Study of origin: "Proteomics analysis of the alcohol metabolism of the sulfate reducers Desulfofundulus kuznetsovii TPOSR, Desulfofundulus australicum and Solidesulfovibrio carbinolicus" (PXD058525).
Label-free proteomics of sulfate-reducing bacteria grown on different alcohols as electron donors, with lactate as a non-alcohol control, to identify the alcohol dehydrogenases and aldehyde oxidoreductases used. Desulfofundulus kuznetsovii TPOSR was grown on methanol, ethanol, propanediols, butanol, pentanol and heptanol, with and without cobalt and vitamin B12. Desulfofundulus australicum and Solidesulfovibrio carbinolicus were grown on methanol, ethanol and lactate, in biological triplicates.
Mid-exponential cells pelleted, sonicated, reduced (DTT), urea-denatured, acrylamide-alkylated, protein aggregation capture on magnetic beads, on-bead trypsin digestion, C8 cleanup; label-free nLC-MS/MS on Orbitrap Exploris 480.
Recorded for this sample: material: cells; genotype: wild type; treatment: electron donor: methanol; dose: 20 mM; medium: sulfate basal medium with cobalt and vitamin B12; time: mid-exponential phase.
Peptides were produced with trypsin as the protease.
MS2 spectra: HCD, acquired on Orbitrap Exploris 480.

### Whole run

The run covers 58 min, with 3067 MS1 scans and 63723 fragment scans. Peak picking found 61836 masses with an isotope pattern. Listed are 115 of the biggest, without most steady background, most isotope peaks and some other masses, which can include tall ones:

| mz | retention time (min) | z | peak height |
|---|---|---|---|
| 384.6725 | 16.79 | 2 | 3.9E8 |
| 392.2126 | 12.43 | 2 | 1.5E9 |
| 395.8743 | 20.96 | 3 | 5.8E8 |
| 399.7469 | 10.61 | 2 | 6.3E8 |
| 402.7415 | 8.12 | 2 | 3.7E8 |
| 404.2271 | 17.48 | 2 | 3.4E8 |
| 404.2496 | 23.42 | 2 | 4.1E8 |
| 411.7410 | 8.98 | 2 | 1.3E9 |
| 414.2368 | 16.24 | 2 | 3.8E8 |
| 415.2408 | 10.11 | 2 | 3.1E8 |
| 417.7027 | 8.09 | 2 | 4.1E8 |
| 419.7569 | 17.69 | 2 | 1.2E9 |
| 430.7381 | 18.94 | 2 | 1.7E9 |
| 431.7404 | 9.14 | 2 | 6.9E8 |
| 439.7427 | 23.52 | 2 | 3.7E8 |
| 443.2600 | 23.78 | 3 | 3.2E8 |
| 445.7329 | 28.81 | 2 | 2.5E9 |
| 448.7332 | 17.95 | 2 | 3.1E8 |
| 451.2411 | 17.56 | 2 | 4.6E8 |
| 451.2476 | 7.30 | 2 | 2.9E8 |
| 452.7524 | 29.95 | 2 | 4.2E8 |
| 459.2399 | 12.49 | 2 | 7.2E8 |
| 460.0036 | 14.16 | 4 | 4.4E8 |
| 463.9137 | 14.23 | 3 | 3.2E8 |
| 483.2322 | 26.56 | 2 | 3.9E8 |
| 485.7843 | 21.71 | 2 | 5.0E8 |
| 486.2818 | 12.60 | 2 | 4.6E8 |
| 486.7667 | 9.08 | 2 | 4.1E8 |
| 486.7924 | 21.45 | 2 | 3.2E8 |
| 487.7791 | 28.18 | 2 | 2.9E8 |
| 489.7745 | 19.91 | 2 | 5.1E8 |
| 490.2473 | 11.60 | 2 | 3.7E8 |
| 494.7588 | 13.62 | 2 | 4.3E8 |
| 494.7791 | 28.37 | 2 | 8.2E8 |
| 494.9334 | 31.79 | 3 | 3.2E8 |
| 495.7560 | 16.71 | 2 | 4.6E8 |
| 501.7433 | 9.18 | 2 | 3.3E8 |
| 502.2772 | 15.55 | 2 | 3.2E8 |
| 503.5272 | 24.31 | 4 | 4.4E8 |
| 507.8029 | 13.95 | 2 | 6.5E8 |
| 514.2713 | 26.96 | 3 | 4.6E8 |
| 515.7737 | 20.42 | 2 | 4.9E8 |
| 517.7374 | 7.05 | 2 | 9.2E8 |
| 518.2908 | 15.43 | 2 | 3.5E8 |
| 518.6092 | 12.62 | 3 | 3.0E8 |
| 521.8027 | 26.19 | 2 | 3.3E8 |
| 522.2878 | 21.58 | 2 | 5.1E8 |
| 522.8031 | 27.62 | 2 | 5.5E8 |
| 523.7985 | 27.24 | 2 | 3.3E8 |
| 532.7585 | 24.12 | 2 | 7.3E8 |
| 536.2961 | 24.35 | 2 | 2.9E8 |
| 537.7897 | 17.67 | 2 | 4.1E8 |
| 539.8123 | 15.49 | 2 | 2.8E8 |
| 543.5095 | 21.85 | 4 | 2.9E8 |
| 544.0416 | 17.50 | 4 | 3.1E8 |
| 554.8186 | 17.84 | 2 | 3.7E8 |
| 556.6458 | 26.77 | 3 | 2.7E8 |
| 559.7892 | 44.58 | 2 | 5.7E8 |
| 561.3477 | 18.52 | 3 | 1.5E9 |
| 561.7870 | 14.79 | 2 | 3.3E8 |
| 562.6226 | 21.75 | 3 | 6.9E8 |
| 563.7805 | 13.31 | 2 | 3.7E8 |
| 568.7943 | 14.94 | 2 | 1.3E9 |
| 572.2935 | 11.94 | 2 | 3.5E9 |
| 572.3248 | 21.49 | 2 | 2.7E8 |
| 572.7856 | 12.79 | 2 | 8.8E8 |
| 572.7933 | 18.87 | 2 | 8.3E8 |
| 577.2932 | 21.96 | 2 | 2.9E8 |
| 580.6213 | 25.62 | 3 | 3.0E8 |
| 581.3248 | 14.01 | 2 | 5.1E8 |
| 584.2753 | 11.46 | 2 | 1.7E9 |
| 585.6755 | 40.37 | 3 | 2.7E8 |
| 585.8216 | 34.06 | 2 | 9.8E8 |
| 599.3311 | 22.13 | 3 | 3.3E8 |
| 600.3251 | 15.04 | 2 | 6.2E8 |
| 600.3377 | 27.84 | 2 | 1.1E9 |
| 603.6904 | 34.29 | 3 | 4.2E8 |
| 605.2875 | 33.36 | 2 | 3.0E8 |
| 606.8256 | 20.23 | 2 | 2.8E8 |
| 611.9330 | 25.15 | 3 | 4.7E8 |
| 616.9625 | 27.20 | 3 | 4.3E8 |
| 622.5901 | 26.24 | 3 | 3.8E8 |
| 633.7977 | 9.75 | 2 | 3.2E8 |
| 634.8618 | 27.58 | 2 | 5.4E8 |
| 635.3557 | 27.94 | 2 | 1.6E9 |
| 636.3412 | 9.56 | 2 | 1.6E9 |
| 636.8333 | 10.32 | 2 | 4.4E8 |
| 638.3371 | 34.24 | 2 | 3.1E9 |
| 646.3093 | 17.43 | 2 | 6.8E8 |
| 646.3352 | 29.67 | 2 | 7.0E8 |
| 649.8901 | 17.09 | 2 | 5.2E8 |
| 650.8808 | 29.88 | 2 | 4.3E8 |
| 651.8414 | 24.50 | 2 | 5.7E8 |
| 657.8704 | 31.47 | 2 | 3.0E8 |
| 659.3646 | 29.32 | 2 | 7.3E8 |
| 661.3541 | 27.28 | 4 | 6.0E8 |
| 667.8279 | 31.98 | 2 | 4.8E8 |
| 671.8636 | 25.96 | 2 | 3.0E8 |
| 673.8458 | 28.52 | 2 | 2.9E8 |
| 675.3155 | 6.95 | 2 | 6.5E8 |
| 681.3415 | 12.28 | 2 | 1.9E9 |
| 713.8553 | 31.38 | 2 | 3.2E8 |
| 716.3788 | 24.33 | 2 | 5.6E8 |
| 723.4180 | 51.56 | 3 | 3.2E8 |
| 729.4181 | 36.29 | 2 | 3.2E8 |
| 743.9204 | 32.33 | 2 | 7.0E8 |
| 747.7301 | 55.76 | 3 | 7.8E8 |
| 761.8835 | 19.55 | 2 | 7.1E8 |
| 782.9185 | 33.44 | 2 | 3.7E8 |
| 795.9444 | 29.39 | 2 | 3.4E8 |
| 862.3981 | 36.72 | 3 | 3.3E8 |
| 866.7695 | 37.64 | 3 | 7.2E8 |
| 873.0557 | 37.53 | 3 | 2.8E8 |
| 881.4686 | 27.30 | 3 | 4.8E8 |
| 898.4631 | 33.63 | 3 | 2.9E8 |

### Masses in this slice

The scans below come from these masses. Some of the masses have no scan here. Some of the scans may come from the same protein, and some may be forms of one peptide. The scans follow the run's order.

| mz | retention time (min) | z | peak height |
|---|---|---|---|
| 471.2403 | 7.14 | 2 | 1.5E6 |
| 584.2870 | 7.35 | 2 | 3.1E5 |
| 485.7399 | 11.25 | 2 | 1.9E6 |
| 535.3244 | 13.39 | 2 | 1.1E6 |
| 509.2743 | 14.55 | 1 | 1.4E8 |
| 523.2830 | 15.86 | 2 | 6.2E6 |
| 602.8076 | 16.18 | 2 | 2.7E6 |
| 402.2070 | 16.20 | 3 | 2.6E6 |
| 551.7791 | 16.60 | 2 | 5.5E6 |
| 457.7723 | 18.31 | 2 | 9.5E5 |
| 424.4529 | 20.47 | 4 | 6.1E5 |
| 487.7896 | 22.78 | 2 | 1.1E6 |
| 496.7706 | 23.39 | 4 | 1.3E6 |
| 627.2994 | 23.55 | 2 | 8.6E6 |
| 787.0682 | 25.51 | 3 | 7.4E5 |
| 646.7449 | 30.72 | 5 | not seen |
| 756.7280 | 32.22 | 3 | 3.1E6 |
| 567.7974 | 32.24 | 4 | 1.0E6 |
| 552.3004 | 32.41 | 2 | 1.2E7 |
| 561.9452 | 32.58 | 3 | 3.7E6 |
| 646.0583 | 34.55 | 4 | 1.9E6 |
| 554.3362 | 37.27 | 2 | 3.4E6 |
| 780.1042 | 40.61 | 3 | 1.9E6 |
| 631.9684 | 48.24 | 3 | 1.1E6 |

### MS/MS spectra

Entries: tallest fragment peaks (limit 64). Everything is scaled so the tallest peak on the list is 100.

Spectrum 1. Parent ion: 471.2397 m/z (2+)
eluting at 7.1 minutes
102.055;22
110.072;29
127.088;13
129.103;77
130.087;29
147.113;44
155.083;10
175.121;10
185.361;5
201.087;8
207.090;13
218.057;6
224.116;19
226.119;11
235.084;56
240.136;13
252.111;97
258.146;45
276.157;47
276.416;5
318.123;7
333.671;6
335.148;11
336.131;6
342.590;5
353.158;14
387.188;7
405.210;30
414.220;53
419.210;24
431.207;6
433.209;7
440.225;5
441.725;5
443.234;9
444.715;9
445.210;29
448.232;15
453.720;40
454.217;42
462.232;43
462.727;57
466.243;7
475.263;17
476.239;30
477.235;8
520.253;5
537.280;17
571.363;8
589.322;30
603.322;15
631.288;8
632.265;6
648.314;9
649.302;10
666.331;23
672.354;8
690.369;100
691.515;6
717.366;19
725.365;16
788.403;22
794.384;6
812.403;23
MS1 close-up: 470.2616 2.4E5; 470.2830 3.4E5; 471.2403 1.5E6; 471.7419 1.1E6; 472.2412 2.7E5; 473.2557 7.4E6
Assignment: NHTIAEEK (very strong, 99%)
Source protein: Heterodisulfide reductase subunit B (SAMN02745218_02308, A0A1M5BTH2, Desulfofundulus australicus)
Matched peaks: 102.055 -> imm E | 110.072 -> imm H | 129.103 -> y1-H2O | 130.087 -> y1-NH3 | 147.113 -> y1 | 201.087 -> AE internal | 224.116 -> a2 | 235.084 -> b2-NH3 | 252.111 -> b2 | 258.146 -> y2-H2O | 276.157 -> y2 | 335.148 -> b3-H2O | 336.131 -> b3-NH3 | 353.158 -> b3 | 387.188 -> y3-H2O | 405.210 -> y7-H2O²⁺ | 414.220 -> y7²⁺ | 448.232 -> b4-H2O | 462.232 -> prec-H2O²⁺ | 462.727 -> prec-NH3²⁺ | 466.243 -> b4 | 476.239 -> y4 | 520.253 -> b5-NH3 | 537.280 -> b5 | 589.322 -> y5 | 648.314 -> b6-H2O | 649.302 -> b6-NH3 | 672.354 -> y6-H2O | 690.369 -> y6

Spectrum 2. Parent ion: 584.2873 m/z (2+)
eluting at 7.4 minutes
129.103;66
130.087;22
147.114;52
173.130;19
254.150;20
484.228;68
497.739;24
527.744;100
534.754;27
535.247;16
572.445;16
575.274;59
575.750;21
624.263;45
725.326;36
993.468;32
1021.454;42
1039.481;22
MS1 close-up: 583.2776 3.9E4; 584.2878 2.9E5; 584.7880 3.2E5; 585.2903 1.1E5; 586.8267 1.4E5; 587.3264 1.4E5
Assignment: no peptide assigned

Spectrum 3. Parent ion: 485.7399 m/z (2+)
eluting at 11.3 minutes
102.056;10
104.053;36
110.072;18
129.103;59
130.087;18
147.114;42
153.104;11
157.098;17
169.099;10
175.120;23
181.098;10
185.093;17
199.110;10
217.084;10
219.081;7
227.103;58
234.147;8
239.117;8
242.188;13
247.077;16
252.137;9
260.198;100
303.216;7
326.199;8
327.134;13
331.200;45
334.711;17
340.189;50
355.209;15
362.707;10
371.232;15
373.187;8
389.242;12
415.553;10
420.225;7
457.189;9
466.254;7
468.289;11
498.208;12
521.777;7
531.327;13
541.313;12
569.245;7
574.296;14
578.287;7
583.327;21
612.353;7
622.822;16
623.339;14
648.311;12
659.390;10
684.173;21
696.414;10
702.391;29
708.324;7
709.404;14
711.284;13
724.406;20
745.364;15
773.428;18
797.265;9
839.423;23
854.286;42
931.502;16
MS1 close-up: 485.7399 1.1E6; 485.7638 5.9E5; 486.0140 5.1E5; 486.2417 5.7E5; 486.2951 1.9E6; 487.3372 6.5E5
Assignment: MDTHPEIK (strong, 95%)
Source protein: Heterodisulfide reductase subunit B (SAMN02745218_02308, A0A1M5BTH2, Desulfofundulus australicus)
Matched peaks: 102.056 -> imm E | 104.053 -> imm M | 110.072 -> imm H | 129.103 -> y1-H2O | 130.087 -> y1-NH3 | 147.114 -> y1 | 219.081 -> a2 | 242.188 -> y2-H2O | 247.077 -> b2 | 260.198 -> y2 | 340.189 -> PEI internal | 362.707 -> y6²⁺ | 371.232 -> y3-H2O | 389.242 -> y3 | 420.225 -> y7²⁺ | 468.289 -> y4-H2O | 711.284 -> b6 | 724.406 -> y6 | 839.423 -> y7
Likely co-fragmented peptide: KKPNDIPSEGTAGNDIKR, 4+, precursor 485.76. Ions: 175.120 -> y1 | 303.216 -> y2 | 531.327 -> y4 | 583.327 -> b5 | 696.414 -> b6 | 702.391 -> y6 | 773.428 -> y7 | 931.502 -> y9

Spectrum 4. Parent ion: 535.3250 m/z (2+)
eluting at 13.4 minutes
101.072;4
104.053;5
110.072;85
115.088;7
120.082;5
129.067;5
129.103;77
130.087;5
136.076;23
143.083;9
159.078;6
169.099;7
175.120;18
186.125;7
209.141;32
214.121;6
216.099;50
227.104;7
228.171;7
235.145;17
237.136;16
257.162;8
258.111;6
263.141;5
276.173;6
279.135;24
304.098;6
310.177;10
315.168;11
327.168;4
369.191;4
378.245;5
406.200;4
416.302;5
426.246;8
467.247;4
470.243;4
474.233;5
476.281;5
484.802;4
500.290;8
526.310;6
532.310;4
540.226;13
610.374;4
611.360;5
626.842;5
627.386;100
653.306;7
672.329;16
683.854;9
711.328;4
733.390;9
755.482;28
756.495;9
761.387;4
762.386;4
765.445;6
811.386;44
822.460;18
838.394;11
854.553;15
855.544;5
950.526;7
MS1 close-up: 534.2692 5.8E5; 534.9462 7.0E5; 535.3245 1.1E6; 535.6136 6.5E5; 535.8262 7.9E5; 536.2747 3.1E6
Assignment: TNVKPIIER (strong, 85%); or another sequence or form (very weak, 15%)
Source protein: Heterodisulfide reductase subunit B (SAMN02745218_02308, A0A1M5BTH2, Desulfofundulus australicus)
Matched peaks: 175.120 -> y1 | 216.099 -> b2 | 315.168 -> b3 | 378.245 -> y6²⁺ | 484.802 -> y8²⁺ | 627.386 -> y5 | 755.482 -> y6 | 854.553 -> y7
Likely co-fragmented peptide: HVDGMLQGHPDRLK, 3+, precursor 534.95. Ions: 237.136 -> b2 | 416.302 -> y3 | 540.226 -> b5 | 765.445 -> y6 | 822.460 -> y7 | 838.394 -> b8 | 950.526 -> y8

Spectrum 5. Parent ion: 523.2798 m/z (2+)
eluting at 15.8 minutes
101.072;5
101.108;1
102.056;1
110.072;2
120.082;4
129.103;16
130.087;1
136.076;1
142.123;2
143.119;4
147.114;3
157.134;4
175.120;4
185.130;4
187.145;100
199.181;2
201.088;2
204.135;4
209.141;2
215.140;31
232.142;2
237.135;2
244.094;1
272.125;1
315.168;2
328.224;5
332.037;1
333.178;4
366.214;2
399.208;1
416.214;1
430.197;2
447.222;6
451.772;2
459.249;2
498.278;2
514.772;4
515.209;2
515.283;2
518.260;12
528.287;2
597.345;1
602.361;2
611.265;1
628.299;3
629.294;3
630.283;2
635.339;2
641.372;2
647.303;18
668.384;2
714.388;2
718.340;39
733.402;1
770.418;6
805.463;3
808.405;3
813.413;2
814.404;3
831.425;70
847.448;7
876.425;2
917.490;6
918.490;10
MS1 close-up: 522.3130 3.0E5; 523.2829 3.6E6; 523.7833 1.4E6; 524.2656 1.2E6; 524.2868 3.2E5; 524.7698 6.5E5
Assignment: TILAEANEGK (strong, 90%)
Source protein: Universal stress protein UspA (C3Y92_00975, A0A4P6HHC7, Solidesulfovibrio carbinolicus)
Matched peaks: 101.108 -> imm K | 102.056 -> imm E | 129.103 -> y1-H2O | 130.087 -> y1-NH3 | 147.114 -> y1 | 157.134 -> LA-CO internal | 185.130 -> LA internal | 187.145 -> a2 | 201.088 -> AE internal | 204.135 -> y2 | 215.140 -> b2 | 244.094 -> NE internal | 272.125 -> AEA internal | 315.168 -> y3-H2O | 328.224 -> b3 | 333.178 -> y3 | 416.214 -> y8²⁺ | 430.197 -> y4-NH3 | 447.222 -> y4 | 514.772 -> prec-NH3²⁺ | 518.260 -> y5 | 629.294 -> y6-H2O | 647.303 -> y6 | 718.340 -> y7 | 813.413 -> y8-H2O | 814.404 -> y8-NH3 | 831.425 -> y8

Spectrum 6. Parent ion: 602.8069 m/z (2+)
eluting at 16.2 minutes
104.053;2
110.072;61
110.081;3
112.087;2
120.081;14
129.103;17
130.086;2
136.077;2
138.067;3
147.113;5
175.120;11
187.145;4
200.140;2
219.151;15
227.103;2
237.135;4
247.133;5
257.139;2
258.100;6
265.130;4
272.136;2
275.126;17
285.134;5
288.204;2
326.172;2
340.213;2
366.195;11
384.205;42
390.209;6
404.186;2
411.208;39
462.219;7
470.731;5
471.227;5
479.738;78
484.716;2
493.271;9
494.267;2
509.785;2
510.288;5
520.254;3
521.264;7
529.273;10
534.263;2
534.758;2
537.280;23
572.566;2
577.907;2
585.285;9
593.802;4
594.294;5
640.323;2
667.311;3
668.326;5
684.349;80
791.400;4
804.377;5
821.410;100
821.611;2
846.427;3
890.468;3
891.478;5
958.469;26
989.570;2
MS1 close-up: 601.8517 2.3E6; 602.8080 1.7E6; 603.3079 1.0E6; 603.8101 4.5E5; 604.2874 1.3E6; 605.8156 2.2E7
Assignment: FVHHFFTNR (very strong, 99%)
Source protein: Universal stress protein UspA (C3Y92_00975, A0A4P6HHC7, Solidesulfovibrio carbinolicus)
Matched peaks: 110.072 -> imm H | 112.087 -> imm R-NH3 | 120.081 -> imm F | 175.120 -> y1 | 219.151 -> a2 | 237.135 -> VH internal | 247.133 -> HH-CO internal | 257.139 -> HF-CO internal | 272.136 -> y2-NH3 | 275.126 -> HH internal | 285.134 -> HF internal | 366.195 -> b3-H2O | 384.205 -> b3 | 390.209 -> y3 | 411.208 -> y6²⁺ | 470.731 -> y7-H2O²⁺ | 471.227 -> y7-NH3²⁺ | 479.738 -> y7²⁺ | 493.271 -> a4 | 520.254 -> y4-NH3 | 521.264 -> b4 | 529.273 -> y8²⁺ | 537.280 -> y4 | 593.802 -> prec-H2O²⁺ | 594.294 -> prec-NH3²⁺ | 684.349 -> y5 | 804.377 -> y6-NH3 | 821.410 -> y6 | 958.469 -> y7

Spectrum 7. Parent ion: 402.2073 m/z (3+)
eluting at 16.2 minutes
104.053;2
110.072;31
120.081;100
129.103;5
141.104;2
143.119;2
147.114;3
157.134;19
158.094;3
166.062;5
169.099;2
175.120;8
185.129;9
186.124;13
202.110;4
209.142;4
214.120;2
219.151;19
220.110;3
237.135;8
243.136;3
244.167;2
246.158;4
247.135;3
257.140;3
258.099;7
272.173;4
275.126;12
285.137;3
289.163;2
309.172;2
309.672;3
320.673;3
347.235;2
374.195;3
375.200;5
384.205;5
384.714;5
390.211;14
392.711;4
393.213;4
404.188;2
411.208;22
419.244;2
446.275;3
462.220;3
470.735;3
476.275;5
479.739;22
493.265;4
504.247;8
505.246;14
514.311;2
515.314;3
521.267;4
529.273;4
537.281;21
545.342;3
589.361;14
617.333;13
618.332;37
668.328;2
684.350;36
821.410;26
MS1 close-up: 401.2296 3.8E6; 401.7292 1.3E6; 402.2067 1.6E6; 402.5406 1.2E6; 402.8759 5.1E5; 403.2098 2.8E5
Same neutral mass as scan 6, in a different charge state and at about the same time. Shared peaks include scan 6's y1, y3, y4, y5, y6, y6²⁺, y7²⁺ and y8²⁺.
Assignment: FVHHFFTNR (very strong, 99%)
Source protein: Universal stress protein UspA (C3Y92_00975, A0A4P6HHC7, Solidesulfovibrio carbinolicus)
Matched peaks: 110.072 -> imm H | 120.081 -> imm F | 158.094 -> y1-NH3 | 175.120 -> y1 | 209.142 -> VH-CO internal | 219.151 -> a2 | 237.135 -> VH internal | 257.140 -> HF-CO internal | 275.126 -> HH internal | 285.137 -> HF internal | 289.163 -> y2 | 374.195 -> VHH internal | 384.205 -> b3 | 390.211 -> y3 | 411.208 -> y6²⁺ | 470.735 -> y7-H2O²⁺ | 479.739 -> y7²⁺ | 521.267 -> b4 | 529.273 -> y8²⁺ | 537.281 -> y4 | 668.328 -> b5 | 684.350 -> y5 | 821.410 -> y6

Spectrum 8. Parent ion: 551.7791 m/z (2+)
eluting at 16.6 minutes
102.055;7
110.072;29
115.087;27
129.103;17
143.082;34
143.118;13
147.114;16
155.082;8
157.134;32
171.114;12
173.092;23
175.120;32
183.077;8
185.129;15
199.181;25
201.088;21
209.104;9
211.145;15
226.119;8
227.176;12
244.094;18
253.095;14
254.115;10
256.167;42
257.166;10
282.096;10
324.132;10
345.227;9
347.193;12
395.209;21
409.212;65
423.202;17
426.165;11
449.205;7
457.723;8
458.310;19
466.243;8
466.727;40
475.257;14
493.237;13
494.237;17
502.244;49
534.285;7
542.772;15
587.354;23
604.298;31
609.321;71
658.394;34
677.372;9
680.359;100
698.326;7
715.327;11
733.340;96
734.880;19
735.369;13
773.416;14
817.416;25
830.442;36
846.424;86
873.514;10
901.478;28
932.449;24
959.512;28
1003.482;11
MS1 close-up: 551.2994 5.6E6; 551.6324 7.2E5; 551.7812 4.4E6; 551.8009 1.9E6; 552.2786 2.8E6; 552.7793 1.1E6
Assignment: VADHAGFMVR (very strong, 99%)
Source protein: Universal stress protein UspA (C3Y92_00975, A0A4P6HHC7, Solidesulfovibrio carbinolicus)
Matched peaks: 110.072 -> imm H | 143.118 -> a2 | 171.114 -> b2 | 175.120 -> y1 | 257.166 -> y2-NH3 | 324.132 -> ADH internal | 395.209 -> a4 | 409.212 -> y7²⁺ | 423.202 -> b4 | 457.723 -> y8-H2O²⁺ | 466.243 -> a5 | 466.727 -> y8²⁺ | 493.237 -> y9-H2O²⁺ | 494.237 -> b5 | 502.244 -> y9²⁺ | 534.285 -> y4-H2O | 542.772 -> prec-H2O²⁺ | 609.321 -> y5 | 680.359 -> y6 | 698.326 -> b7 | 817.416 -> y7 | 932.449 -> y8 | 1003.482 -> y9
Likely co-fragmented peptide: AALLEEQAEK, 2+, precursor 551.30. Ions: 143.082 -> b2 | 147.114 -> y1 | 256.167 -> b3 | 347.193 -> y3 | 475.257 -> y4 | 604.298 -> y5 | 733.340 -> y6 | 846.424 -> y7 | 959.512 -> y8

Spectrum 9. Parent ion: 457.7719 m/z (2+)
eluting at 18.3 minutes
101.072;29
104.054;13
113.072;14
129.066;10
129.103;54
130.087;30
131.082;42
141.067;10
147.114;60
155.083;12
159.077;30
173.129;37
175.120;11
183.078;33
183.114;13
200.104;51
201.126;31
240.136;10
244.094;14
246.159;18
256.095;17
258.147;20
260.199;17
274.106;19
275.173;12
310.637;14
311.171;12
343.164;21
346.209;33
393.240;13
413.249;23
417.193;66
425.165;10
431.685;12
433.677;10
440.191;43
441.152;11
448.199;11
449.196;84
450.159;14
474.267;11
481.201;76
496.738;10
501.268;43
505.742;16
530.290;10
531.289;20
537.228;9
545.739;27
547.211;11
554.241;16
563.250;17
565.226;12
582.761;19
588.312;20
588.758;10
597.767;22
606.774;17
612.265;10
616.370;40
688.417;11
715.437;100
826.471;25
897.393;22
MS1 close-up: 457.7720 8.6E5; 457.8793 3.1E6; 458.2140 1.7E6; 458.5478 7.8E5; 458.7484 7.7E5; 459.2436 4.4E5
Assignment: AQVNEILK (strong, 90%)
Source protein: a variant or close relative of Heterodisulfide reductase subunit B (SAMN02745218_02308, A0A1M5BTH2, Desulfofundulus australicus)
Matched peaks: 101.072 -> imm Q | 129.103 -> y1-H2O | 130.087 -> y1-NH3 | 147.114 -> y1 | 183.078 -> b2-NH3 | 200.104 -> b2 | 260.199 -> y2 | 343.164 -> VNE internal | 413.249 -> y7-H2O²⁺ | 616.370 -> y5 | 715.437 -> y6 | 826.471 -> y7-NH3

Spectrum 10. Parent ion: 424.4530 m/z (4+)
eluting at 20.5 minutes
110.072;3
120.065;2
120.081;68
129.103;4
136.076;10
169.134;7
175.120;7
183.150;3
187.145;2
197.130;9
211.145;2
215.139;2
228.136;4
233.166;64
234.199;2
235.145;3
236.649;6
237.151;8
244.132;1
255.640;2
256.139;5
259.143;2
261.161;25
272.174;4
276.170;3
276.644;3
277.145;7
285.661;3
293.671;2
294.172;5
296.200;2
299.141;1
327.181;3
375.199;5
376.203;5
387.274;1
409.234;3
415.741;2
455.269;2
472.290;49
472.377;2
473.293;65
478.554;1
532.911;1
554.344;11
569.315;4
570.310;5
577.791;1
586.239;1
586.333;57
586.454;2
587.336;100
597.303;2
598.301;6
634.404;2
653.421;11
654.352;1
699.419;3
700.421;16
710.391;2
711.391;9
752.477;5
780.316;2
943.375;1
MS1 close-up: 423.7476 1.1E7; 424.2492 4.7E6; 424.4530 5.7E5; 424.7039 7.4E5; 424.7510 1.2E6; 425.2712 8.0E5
Assignment: VYYDKEEDPFHPR (strong, 90%)
Source protein: Heterodisulfide reductase subunit B (SAMN02745218_02308, A0A1M5BTH2, Desulfofundulus australicus)
Matched peaks: 110.072 -> imm H | 120.081 -> imm F | 136.076 -> imm Y | 175.120 -> y1 | 235.145 -> a2 | 272.174 -> y2 | 327.181 -> y5²⁺ | 409.234 -> y3 | 577.791 -> y9²⁺

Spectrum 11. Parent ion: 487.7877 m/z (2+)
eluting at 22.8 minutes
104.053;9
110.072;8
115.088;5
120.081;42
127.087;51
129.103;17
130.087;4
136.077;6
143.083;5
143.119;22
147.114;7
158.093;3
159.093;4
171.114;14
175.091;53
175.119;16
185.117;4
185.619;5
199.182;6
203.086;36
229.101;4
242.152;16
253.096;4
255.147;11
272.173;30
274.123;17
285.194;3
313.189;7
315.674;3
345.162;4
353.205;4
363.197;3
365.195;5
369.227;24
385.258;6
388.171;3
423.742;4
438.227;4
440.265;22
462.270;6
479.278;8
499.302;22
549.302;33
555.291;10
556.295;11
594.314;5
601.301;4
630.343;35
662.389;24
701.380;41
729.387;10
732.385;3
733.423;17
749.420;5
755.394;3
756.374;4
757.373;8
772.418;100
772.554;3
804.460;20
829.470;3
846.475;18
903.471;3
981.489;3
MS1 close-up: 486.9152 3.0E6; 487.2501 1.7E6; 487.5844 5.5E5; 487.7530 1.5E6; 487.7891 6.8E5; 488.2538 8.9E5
Assignment: GLAALSVTSR (very strong, 99%)
Source protein: Carboxymuconolactone decarboxylase (C3Y92_14155, A0A4V0YR23, Solidesulfovibrio carbinolicus)
Matched peaks: 143.119 -> a2 | 158.093 -> y1-NH3 | 171.114 -> b2 | 175.119 -> y1 | 242.152 -> b3 | 285.194 -> a4 | 313.189 -> b4 | 363.197 -> y3 | 462.270 -> y4 | 479.278 -> prec-NH3²⁺ | 549.302 -> y5 | 662.389 -> y6 | 733.423 -> y7 | 804.460 -> y8
Likely co-fragmented peptide: AMAAMNLPR, 2+, precursor 487.75. Ions: 203.086 -> b2 | 272.173 -> y2 | 274.123 -> b3 | 345.162 -> b4 | 385.258 -> y3 | 499.302 -> y4 | 630.343 -> y5 | 701.380 -> y6 | 772.418 -> y7

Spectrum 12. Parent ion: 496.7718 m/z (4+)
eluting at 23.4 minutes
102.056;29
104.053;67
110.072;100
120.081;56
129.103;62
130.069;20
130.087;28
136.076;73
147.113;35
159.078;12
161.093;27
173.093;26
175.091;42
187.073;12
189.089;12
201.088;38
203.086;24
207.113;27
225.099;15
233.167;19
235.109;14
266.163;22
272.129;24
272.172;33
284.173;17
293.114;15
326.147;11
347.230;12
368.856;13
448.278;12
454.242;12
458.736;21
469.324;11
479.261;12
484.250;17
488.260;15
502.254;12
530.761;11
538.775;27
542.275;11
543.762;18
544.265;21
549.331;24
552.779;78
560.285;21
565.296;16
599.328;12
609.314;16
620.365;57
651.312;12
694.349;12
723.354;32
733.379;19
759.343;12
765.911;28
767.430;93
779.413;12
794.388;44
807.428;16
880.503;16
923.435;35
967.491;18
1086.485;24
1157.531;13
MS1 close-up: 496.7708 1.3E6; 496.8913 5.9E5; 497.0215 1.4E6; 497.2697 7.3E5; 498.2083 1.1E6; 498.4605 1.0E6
Assignment: TSHKPSSLEHIFATTSLK (very strong, 99%)
Source protein: Universal stress protein UspA (C3Y92_00975, A0A4P6HHC7, Solidesulfovibrio carbinolicus)
Matched peaks: 102.056 -> imm E | 110.072 -> imm H | 120.081 -> imm F | 129.103 -> y1-H2O | 130.087 -> y1-NH3 | 147.113 -> y1 | 161.093 -> a2 | 173.093 -> AT internal | 189.089 -> b2 | 225.099 -> SH internal | 266.163 -> y5-H2O²⁺ | 326.147 -> b3 | 347.230 -> y3 | 368.856 -> b10³⁺ | 448.278 -> y4 | 454.242 -> b4 | 484.250 -> b9²⁺ | 543.762 -> b10-H2O²⁺ | 544.265 -> b10-NH3²⁺ | 549.331 -> y5 | 552.779 -> b10²⁺ | 565.296 -> y10-NH3²⁺ | 599.328 -> y16³⁺ | 609.314 -> b11²⁺ | 620.365 -> y6 | 651.312 -> PSSLEH internal | 765.911 -> y14²⁺ | 767.430 -> y7 | 880.503 -> y8 | 967.491 -> b9
Likely co-fragmented peptide: MAEAYEAYEFHK, 3+, precursor 496.89. Ions: 203.086 -> b2 | 284.173 -> y2 | 560.285 -> y4 | 723.354 -> y5 | 794.388 -> y6 | 923.435 -> y7 | 1157.531 -> y9

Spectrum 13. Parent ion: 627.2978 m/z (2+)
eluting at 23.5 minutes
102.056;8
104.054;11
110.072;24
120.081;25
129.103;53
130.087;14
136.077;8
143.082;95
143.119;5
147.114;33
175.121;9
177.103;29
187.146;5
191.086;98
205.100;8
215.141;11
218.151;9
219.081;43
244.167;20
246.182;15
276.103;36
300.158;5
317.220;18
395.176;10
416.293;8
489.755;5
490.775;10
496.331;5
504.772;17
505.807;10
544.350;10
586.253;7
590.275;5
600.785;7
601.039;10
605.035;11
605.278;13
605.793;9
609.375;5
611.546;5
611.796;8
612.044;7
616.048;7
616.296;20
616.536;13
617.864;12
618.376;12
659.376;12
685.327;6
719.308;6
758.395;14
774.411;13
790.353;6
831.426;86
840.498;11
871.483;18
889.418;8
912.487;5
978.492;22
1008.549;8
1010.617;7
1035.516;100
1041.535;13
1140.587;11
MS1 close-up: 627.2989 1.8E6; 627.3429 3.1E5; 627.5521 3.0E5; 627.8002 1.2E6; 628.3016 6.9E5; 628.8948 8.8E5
Assignment: SMGFGDDQVAVK (very strong, 99%)
Source protein: Universal stress protein UspA (C3Y92_00975, A0A4P6HHC7, Solidesulfovibrio carbinolicus)
Matched peaks: 104.054 -> imm M | 120.081 -> imm F | 129.103 -> y1-H2O | 130.087 -> y1-NH3 | 147.114 -> y1 | 177.103 -> GF-CO internal | 191.086 -> a2 | 205.100 -> GF internal | 219.081 -> b2 | 246.182 -> y2 | 276.103 -> b3 | 317.220 -> y3 | 416.293 -> y4 | 489.755 -> y9²⁺ | 544.350 -> y5 | 659.376 -> y6 | 774.411 -> y7 | 831.426 -> y8 | 978.492 -> y9 | 1035.516 -> y10

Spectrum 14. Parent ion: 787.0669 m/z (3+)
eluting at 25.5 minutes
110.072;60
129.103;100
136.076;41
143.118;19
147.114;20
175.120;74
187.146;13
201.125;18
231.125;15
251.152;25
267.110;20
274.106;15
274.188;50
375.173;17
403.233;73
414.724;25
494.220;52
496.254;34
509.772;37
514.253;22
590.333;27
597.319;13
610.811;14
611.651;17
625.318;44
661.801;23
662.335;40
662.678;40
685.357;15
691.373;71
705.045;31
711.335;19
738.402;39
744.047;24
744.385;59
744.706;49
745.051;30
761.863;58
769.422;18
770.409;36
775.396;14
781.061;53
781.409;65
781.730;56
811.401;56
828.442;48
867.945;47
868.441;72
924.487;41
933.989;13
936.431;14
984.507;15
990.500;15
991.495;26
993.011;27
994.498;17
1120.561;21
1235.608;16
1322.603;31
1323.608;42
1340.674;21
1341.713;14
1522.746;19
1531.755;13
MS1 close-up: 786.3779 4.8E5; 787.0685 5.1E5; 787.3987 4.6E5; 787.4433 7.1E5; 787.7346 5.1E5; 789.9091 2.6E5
Assignment: MDKHLLVTVSDEYHTSQSLR (very strong, 99%)
Source protein: Universal stress protein UspA (C3Y92_00975, A0A4P6HHC7, Solidesulfovibrio carbinolicus)
Matched peaks: 110.072 -> imm H | 136.076 -> imm Y | 175.120 -> y1 | 201.125 -> VT internal | 251.152 -> HL internal | 375.173 -> b3 | 414.724 -> y7²⁺ | 494.220 -> b4-H2O | 496.254 -> y8²⁺ | 590.333 -> y5 | 597.319 -> a5 | 625.318 -> b5 | 661.801 -> y11²⁺ | 691.373 -> y6 | 705.045 -> y18³⁺ | 711.335 -> y12²⁺ | 738.402 -> b6 | 761.863 -> y13²⁺ | 781.061 -> prec-H2O³⁺ | 811.401 -> y14²⁺ | 828.442 -> y7 | 867.945 -> y15²⁺ | 868.441 -> y15²⁺+i | 924.487 -> y16²⁺ | 984.507 -> y17-NH3²⁺ | 991.495 -> y8 | 993.011 -> y17²⁺ | 1120.561 -> y9 | 1322.603 -> y11 | 1323.608 -> y11+i | 1522.746 -> y13 | 1531.755 -> b13

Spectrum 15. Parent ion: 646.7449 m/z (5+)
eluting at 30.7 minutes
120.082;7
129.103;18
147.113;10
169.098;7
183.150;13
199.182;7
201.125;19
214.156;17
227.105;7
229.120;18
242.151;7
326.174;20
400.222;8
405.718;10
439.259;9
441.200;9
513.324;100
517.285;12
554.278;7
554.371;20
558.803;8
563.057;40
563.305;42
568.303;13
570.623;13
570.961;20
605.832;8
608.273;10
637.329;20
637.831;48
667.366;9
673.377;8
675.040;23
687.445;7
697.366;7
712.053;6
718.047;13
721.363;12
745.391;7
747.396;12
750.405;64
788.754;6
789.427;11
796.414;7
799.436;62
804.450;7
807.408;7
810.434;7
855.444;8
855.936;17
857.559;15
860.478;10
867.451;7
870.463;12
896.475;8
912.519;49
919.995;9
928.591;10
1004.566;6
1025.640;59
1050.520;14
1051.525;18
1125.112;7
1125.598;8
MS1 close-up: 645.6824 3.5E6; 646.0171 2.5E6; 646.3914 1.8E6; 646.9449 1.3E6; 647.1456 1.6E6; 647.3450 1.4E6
Assignment: LDPIDLEANPEAIVHIEHDKAVHGVPAMAK (very strong, 99%)
Source protein: Universal stress protein UspA (C3Y92_00975, A0A4P6HHC7, Solidesulfovibrio carbinolicus)
Matched peaks: 129.103 -> y1-H2O | 147.113 -> y1 | 201.125 -> a2 | 229.120 -> b2 | 326.174 -> b3 | 405.718 -> y8²⁺ | 439.259 -> b4 | 441.200 -> DPID internal | 517.285 -> y5 | 554.278 -> b5 | 568.303 -> PIDLE internal | 667.366 -> b6 | 673.377 -> y7 | 675.040 -> y19³⁺ | 718.047 -> y20³⁺ | 745.391 -> y14²⁺ | 750.405 -> y21³⁺ | 796.414 -> b7 | 810.434 -> y8 | 867.451 -> b8 | 870.463 -> y16²⁺ | 919.995 -> y17²⁺ | 1125.112 -> y21²⁺ | 1125.598 -> b20²⁺

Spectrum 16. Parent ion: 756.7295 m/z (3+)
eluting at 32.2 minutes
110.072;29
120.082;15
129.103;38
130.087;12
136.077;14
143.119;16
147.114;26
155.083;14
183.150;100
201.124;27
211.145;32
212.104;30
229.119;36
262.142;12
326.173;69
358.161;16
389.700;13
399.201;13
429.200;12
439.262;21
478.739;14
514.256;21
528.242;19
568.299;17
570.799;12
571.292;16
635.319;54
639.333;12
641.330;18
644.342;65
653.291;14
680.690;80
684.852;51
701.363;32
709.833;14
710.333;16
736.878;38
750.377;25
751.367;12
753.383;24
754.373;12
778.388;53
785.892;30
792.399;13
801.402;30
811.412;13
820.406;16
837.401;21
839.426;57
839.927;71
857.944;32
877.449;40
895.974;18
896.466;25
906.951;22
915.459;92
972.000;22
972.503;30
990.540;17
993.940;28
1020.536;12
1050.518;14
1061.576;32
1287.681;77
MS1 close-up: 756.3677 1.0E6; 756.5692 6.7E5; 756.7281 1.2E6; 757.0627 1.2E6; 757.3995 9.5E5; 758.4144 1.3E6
Relative to scan 15, the neutral mass is about 961.52 Da lighter. The peaks in common include that scan's b2, b3, b4 and y1. Shifted by that mass, divided by the ion's charge: scan 15's y16²⁺ to 389.700 (y6²⁺ here), y21²⁺ to 644.342 (y11²⁺ here).
Assignment: LDPIDLEANPEAIVHIEHDK (very strong, 99%)
Source protein: Universal stress protein UspA (C3Y92_00975, A0A4P6HHC7, Solidesulfovibrio carbinolicus)
Matched peaks: 110.072 -> imm H | 129.103 -> y1-H2O | 130.087 -> y1-NH3 | 147.114 -> y1 | 183.150 -> PI-CO internal | 201.124 -> a2 | 211.145 -> PI internal | 212.104 -> NP internal | 229.119 -> b2 | 262.142 -> y2 | 326.173 -> b3 | 358.161 -> DLE internal | 389.700 -> y6²⁺ | 399.201 -> y3 | 429.200 -> DLEA internal | 439.262 -> b4 | 528.242 -> y4 | 568.299 -> PIDLE internal | 641.330 -> y5 | 644.342 -> y11²⁺ | 680.690 -> y18³⁺ | 701.363 -> y12²⁺ | 736.878 -> y13²⁺ | 778.388 -> y6 | 792.399 -> y14-H2O²⁺ | 801.402 -> y14²⁺ | 857.944 -> y15²⁺ | 877.449 -> y7 | 906.951 -> y16-NH3²⁺ | 915.459 -> y16²⁺ | 972.000 -> y17²⁺ | 972.503 -> y17²⁺+i | 990.540 -> y8 | 1020.536 -> y18²⁺ | 1061.576 -> y9 | 1287.681 -> y11

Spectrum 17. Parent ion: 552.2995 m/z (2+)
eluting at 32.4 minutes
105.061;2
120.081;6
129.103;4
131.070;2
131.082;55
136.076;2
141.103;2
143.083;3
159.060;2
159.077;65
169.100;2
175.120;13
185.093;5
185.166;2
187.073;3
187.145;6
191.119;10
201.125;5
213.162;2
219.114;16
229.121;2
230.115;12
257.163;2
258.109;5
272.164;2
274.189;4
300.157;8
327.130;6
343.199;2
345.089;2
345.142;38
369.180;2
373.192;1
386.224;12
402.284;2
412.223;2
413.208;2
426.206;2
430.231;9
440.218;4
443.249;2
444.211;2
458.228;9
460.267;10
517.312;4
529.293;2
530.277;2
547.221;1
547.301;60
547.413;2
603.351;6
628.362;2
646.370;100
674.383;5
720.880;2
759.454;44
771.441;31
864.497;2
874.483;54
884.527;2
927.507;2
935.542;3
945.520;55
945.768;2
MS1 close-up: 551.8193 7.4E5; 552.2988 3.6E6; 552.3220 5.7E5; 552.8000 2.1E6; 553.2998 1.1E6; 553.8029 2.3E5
Assignment: SAADIVSWVR (very strong, 99%)
Source protein: Thioredoxin TrxC (C3Y92_00960, A0A4P6HFQ5, Solidesulfovibrio carbinolicus)
Matched peaks: 131.082 -> a2 | 143.083 -> AA internal | 159.077 -> b2 | 175.120 -> y1 | 185.166 -> IV-CO internal | 187.073 -> AD internal | 201.125 -> DI-CO internal | 213.162 -> IV internal | 229.121 -> DI internal | 230.115 -> b3 | 257.163 -> y2-NH3 | 258.109 -> AAD internal | 274.189 -> y2 | 300.157 -> ADI internal | 327.130 -> b4-H2O | 345.142 -> b4 | 373.192 -> VSW internal | 430.231 -> a5 | 440.218 -> b5-H2O | 458.228 -> b5 | 460.267 -> y3 | 529.293 -> y4-H2O | 530.277 -> y4-NH3 | 547.301 -> y4 | 628.362 -> y5-H2O | 646.370 -> y5 | 759.454 -> y6 | 874.483 -> y7 | 927.507 -> y8-H2O | 945.520 -> y8
Likely co-fragmented peptide: AFLPASLVER, 2+, precursor 551.82. Ions: 219.114 -> b2 | 603.351 -> y5 | 674.383 -> y6 | 771.441 -> y7 | 884.527 -> y8

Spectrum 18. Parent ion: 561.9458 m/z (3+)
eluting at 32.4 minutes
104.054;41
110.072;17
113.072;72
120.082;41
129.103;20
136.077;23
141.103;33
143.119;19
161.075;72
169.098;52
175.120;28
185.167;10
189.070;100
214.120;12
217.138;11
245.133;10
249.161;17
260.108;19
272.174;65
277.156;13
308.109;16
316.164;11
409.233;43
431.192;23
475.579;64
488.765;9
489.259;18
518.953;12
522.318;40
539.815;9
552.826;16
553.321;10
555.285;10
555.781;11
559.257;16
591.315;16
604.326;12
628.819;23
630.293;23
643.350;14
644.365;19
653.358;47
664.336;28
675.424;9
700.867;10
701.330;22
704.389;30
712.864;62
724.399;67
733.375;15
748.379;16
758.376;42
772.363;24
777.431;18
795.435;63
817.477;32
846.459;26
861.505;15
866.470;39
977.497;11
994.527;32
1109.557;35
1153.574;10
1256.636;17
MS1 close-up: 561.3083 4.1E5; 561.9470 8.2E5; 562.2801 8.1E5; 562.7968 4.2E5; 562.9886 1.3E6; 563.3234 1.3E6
Assignment: GMAPAFDQAAAMLHPR (very strong, 99%)
Source protein: Thioredoxin TrxC (C3Y92_00960, A0A4P6HFQ5, Solidesulfovibrio carbinolicus)
Matched peaks: 104.054 -> imm M | 110.072 -> imm H | 120.082 -> imm F | 141.103 -> AP-CO internal | 161.075 -> a2 | 169.098 -> AP internal | 175.120 -> y1 | 189.070 -> b2 | 214.120 -> AAA internal | 217.138 -> ML-CO internal | 245.133 -> ML internal | 260.108 -> b3 | 272.174 -> y2 | 409.233 -> y3 | 431.192 -> PAFD internal | 475.579 -> y13³⁺ | 489.259 -> y9-NH3²⁺ | 522.318 -> y4 | 555.285 -> y10²⁺ | 555.781 -> y10²⁺+i | 559.257 -> PAFDQ internal | 628.819 -> y11²⁺ | 630.293 -> PAFDQA internal | 653.358 -> y5 | 664.336 -> y12²⁺ | 712.864 -> y13²⁺ | 724.399 -> y6 | 748.379 -> y14²⁺ | 795.435 -> y7 | 866.470 -> y8 | 977.497 -> y9-NH3 | 994.527 -> y9 | 1109.557 -> y10 | 1256.636 -> y11

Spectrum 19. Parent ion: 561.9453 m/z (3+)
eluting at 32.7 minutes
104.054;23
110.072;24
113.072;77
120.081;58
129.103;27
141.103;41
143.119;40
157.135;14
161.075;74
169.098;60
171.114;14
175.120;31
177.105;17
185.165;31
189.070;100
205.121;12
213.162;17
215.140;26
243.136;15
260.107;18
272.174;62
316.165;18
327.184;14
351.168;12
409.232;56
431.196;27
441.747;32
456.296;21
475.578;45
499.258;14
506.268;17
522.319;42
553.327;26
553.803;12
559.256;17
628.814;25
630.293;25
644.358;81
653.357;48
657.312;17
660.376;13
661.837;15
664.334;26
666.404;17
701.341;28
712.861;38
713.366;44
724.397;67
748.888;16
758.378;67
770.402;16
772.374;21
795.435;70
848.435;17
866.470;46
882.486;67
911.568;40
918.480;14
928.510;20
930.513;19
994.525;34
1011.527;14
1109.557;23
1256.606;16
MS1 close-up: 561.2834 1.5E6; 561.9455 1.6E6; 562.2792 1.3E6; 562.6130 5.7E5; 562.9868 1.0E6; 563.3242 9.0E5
Same precursor as scan 18 and at about the same time. The peaks in common include that scan's y7, y8, y9, y10, y11²⁺, y12²⁺, y13²⁺ and y13³⁺.
Assignment: GMAPAFDQAAAMLHPR (very strong, 99%)
Source protein: Thioredoxin TrxC (C3Y92_00960, A0A4P6HFQ5, Solidesulfovibrio carbinolicus)
Matched peaks: 104.054 -> imm M | 110.072 -> imm H | 120.081 -> imm F | 141.103 -> AP-CO internal | 161.075 -> a2 | 169.098 -> AP internal | 175.120 -> y1 | 189.070 -> b2 | 205.121 -> y3²⁺ | 260.107 -> b3 | 272.174 -> y2 | 316.165 -> PAF internal | 327.184 -> y5²⁺ | 409.232 -> y3 | 431.196 -> PAFD internal | 475.578 -> y13³⁺ | 499.258 -> y14³⁺ | 522.319 -> y4 | 559.256 -> PAFDQ internal | 628.814 -> y11²⁺ | 630.293 -> PAFDQA internal | 653.357 -> y5 | 664.334 -> y12²⁺ | 712.861 -> y13²⁺ | 713.366 -> y13²⁺+i | 724.397 -> y6 | 795.435 -> y7 | 866.470 -> y8 | 994.525 -> y9 | 1109.557 -> y10

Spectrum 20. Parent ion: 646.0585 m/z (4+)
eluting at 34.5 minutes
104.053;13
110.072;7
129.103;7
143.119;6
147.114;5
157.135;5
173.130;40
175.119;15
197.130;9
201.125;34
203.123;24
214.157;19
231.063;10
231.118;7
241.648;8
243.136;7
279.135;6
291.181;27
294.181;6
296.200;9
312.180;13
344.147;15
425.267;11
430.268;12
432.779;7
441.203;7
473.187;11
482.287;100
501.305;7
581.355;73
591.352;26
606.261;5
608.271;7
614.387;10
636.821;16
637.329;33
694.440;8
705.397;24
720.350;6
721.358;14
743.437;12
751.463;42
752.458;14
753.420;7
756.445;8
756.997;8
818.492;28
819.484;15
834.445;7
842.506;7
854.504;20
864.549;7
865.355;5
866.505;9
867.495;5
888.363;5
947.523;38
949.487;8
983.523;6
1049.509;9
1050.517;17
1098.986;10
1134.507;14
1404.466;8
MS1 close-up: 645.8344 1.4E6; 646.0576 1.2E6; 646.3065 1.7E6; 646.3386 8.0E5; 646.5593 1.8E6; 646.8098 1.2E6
Assignment: unknown
Seems to contain ions of: DDIELNPSLFK, 2+, precursor 645.83. Ions: 147.114 -> y1 | 231.063 -> b2 | 294.181 -> y2 | 344.147 -> b3 | 473.187 -> b4 | 591.352 -> y5 | 705.397 -> y6 | 947.523 -> y8

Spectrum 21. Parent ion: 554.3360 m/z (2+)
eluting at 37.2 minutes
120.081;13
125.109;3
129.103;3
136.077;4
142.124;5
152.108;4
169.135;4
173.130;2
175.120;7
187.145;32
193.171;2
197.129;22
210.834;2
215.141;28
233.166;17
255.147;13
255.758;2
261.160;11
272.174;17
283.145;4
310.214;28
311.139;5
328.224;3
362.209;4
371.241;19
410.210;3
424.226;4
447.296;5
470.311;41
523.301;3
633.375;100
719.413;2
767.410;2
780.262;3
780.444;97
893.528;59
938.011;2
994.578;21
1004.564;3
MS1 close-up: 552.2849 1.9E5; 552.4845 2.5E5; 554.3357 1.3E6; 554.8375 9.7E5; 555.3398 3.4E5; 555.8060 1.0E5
Assignment: LTLFYVVPR (very strong, 99%)
Source protein: Universal stress protein UspA (C3Y92_00975, A0A4P6HHC7, Solidesulfovibrio carbinolicus)
Matched peaks: 120.081 -> imm F | 136.077 -> imm Y | 175.120 -> y1 | 187.145 -> a2 | 197.129 -> b2-H2O | 215.141 -> b2 | 233.166 -> LF-CO internal | 255.147 -> y2-NH3 | 261.160 -> LF internal | 272.174 -> y2 | 283.145 -> FY-CO internal | 310.214 -> b3-H2O | 311.139 -> FY internal | 328.224 -> b3 | 362.209 -> TLF internal | 371.241 -> y3 | 410.210 -> FYV internal | 424.226 -> LFY internal | 470.311 -> y4 | 633.375 -> y5 | 719.413 -> b6-H2O | 780.444 -> y6 | 893.528 -> y7 | 994.578 -> y8

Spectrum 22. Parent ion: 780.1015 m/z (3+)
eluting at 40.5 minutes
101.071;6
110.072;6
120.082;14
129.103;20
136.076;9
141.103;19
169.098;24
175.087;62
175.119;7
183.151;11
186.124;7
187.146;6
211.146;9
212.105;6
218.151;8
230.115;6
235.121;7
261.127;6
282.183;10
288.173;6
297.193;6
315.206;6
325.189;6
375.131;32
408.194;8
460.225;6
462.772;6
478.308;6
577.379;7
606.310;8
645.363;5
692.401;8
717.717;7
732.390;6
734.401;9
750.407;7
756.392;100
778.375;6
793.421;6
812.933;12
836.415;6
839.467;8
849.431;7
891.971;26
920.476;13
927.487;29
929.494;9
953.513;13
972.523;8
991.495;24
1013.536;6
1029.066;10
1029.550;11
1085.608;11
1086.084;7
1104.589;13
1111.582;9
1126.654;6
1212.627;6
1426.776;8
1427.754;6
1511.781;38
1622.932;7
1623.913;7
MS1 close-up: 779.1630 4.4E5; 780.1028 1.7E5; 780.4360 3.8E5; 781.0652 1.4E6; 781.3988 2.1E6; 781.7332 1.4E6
Assignment: APILSPHPVTLTSANFDVFLAK (very strong, 99%)
Source protein: Thioredoxin TrxC (C3Y92_00960, A0A4P6HFQ5, Solidesulfovibrio carbinolicus)
Matched peaks: 110.072 -> imm H | 120.082 -> imm F | 129.103 -> y1-H2O | 141.103 -> a2 | 169.098 -> b2 | 218.151 -> y2 | 282.183 -> b3 | 478.308 -> y4 | 577.379 -> y5 | 692.401 -> y6 | 750.407 -> b15²⁺ | 839.467 -> y7 | 920.476 -> y17-NH3²⁺ | 953.513 -> y8 | 972.523 -> y18²⁺ | 1029.066 -> y19²⁺ | 1085.608 -> y20²⁺ | 1111.582 -> y10 | 1126.654 -> b11 | 1212.627 -> y11 | 1426.776 -> y13

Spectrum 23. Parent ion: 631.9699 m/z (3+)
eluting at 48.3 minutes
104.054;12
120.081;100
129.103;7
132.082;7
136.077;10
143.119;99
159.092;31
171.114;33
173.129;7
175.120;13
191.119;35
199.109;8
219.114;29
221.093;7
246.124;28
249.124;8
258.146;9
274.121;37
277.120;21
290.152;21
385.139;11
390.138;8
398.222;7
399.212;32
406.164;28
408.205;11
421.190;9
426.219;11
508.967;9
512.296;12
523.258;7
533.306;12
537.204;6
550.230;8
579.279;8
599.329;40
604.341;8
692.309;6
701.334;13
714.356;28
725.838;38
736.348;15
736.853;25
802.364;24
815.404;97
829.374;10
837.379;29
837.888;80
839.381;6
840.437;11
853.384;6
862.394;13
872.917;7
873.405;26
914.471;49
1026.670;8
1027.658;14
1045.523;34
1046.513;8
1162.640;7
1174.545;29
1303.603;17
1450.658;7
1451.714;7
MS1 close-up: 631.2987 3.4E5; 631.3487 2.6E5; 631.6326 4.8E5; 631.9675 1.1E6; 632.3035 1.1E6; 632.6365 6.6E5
Assignment: GLSWFEEMVTDSISHR (very strong, 99%)
Source protein: Universal stress protein UspA (C3Y92_00975, A0A4P6HHC7, Solidesulfovibrio carbinolicus)
Matched peaks: 104.054 -> imm M | 120.081 -> imm F | 143.119 -> a2 | 159.092 -> imm W | 171.114 -> b2 | 175.120 -> y1 | 246.124 -> SW-CO internal | 249.124 -> FE-CO internal | 258.146 -> b3 | 274.121 -> SW internal | 277.120 -> FE internal | 399.212 -> y3 | 406.164 -> FEE internal | 408.205 -> y7²⁺ | 421.190 -> SWF internal | 426.219 -> b4-H2O | 512.296 -> y4 | 523.258 -> y9²⁺ | 537.204 -> FEEM internal | 550.230 -> SWFE internal | 599.329 -> y5 | 714.356 -> y6 | 725.838 -> y12²⁺ | 815.404 -> y7 | 853.384 -> y14-H2O²⁺ | 862.394 -> y14²⁺ | 914.471 -> y8 | 1045.523 -> y9 | 1303.603 -> y11 | 1450.658 -> y12

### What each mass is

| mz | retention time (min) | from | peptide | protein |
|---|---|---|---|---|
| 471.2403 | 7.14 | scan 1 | NHTIAEEK | Heterodisulfide reductase subunit B (A0A1M5BTH2) |
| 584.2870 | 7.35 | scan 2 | unassigned | - |
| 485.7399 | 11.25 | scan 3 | MDTHPEIK | Heterodisulfide reductase subunit B (A0A1M5BTH2) |
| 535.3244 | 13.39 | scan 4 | TNVKPIIER | Heterodisulfide reductase subunit B (A0A1M5BTH2) |
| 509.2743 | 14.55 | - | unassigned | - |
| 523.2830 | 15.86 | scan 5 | TILAEANEGK | Universal stress protein UspA (A0A4P6HHC7) |
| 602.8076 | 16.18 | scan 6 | FVHHFFTNR | Universal stress protein UspA (A0A4P6HHC7) |
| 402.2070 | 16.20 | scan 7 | FVHHFFTNR | Universal stress protein UspA (A0A4P6HHC7) |
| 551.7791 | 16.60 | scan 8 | VADHAGFMVR | Universal stress protein UspA (A0A4P6HHC7) |
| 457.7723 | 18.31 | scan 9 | AQVNEILK | a variant or close relative of Heterodisulfide reductase subunit B (A0A1M5BTH2) |
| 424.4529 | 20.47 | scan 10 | VYYDKEEDPFHPR | Heterodisulfide reductase subunit B (A0A1M5BTH2) |
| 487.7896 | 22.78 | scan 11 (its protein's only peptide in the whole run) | GLAALSVTSR | Carboxymuconolactone decarboxylase (A0A4V0YR23) (rests on one peptide) |
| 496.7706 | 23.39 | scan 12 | TSHKPSSLEHIFATTSLK | Universal stress protein UspA (A0A4P6HHC7) |
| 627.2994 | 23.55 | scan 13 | SMGFGDDQVAVK | Universal stress protein UspA (A0A4P6HHC7) |
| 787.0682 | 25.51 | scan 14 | MDKHLLVTVSDEYHTSQSLR | Universal stress protein UspA (A0A4P6HHC7) |
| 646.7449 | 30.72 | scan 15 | LDPIDLEANPEAIVHIEHDKAVHGVPAMAK | Universal stress protein UspA (A0A4P6HHC7) |
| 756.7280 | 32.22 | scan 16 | LDPIDLEANPEAIVHIEHDK | Universal stress protein UspA (A0A4P6HHC7) |
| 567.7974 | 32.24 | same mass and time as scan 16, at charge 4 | LDPIDLEANPEAIVHIEHDK | Universal stress protein UspA (A0A4P6HHC7) |
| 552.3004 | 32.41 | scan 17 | SAADIVSWVR | Thioredoxin TrxC (A0A4P6HFQ5) |
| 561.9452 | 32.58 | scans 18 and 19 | GMAPAFDQAAAMLHPR | Thioredoxin TrxC (A0A4P6HFQ5) |
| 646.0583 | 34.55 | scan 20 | unassigned | - |
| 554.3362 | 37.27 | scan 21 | LTLFYVVPR | Universal stress protein UspA (A0A4P6HHC7) |
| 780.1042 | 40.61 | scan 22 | APILSPHPVTLTSANFDVFLAK | Thioredoxin TrxC (A0A4P6HFQ5) |
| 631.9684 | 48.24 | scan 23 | GLSWFEEMVTDSISHR | Universal stress protein UspA (A0A4P6HHC7) |

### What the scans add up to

- Scans 1, 3, 4, 9 and 10: 5 peptides of Heterodisulfide reductase subunit B (SAMN02745218_02308, A0A1M5BTH2, Desulfofundulus australicus) or of its close relatives.
- Scans 5, 6, 7, 8, 12, 13, 14, 15, 16, 21 and 23: 10 peptides of Universal stress protein UspA (C3Y92_00975, A0A4P6HHC7, Solidesulfovibrio carbinolicus). These scans cover residues 1-29, 34-42, 48-77, 84-95, 125-140, 176-185, 240-249 and 258-275 of its 289 residues.
- Scans 17, 18, 19 and 22: 3 peptides of Thioredoxin TrxC (C3Y92_00960, A0A4P6HFQ5, Solidesulfovibrio carbinolicus). These scans cover residues 36-57, 76-91 and 134-143 of its 146 residues.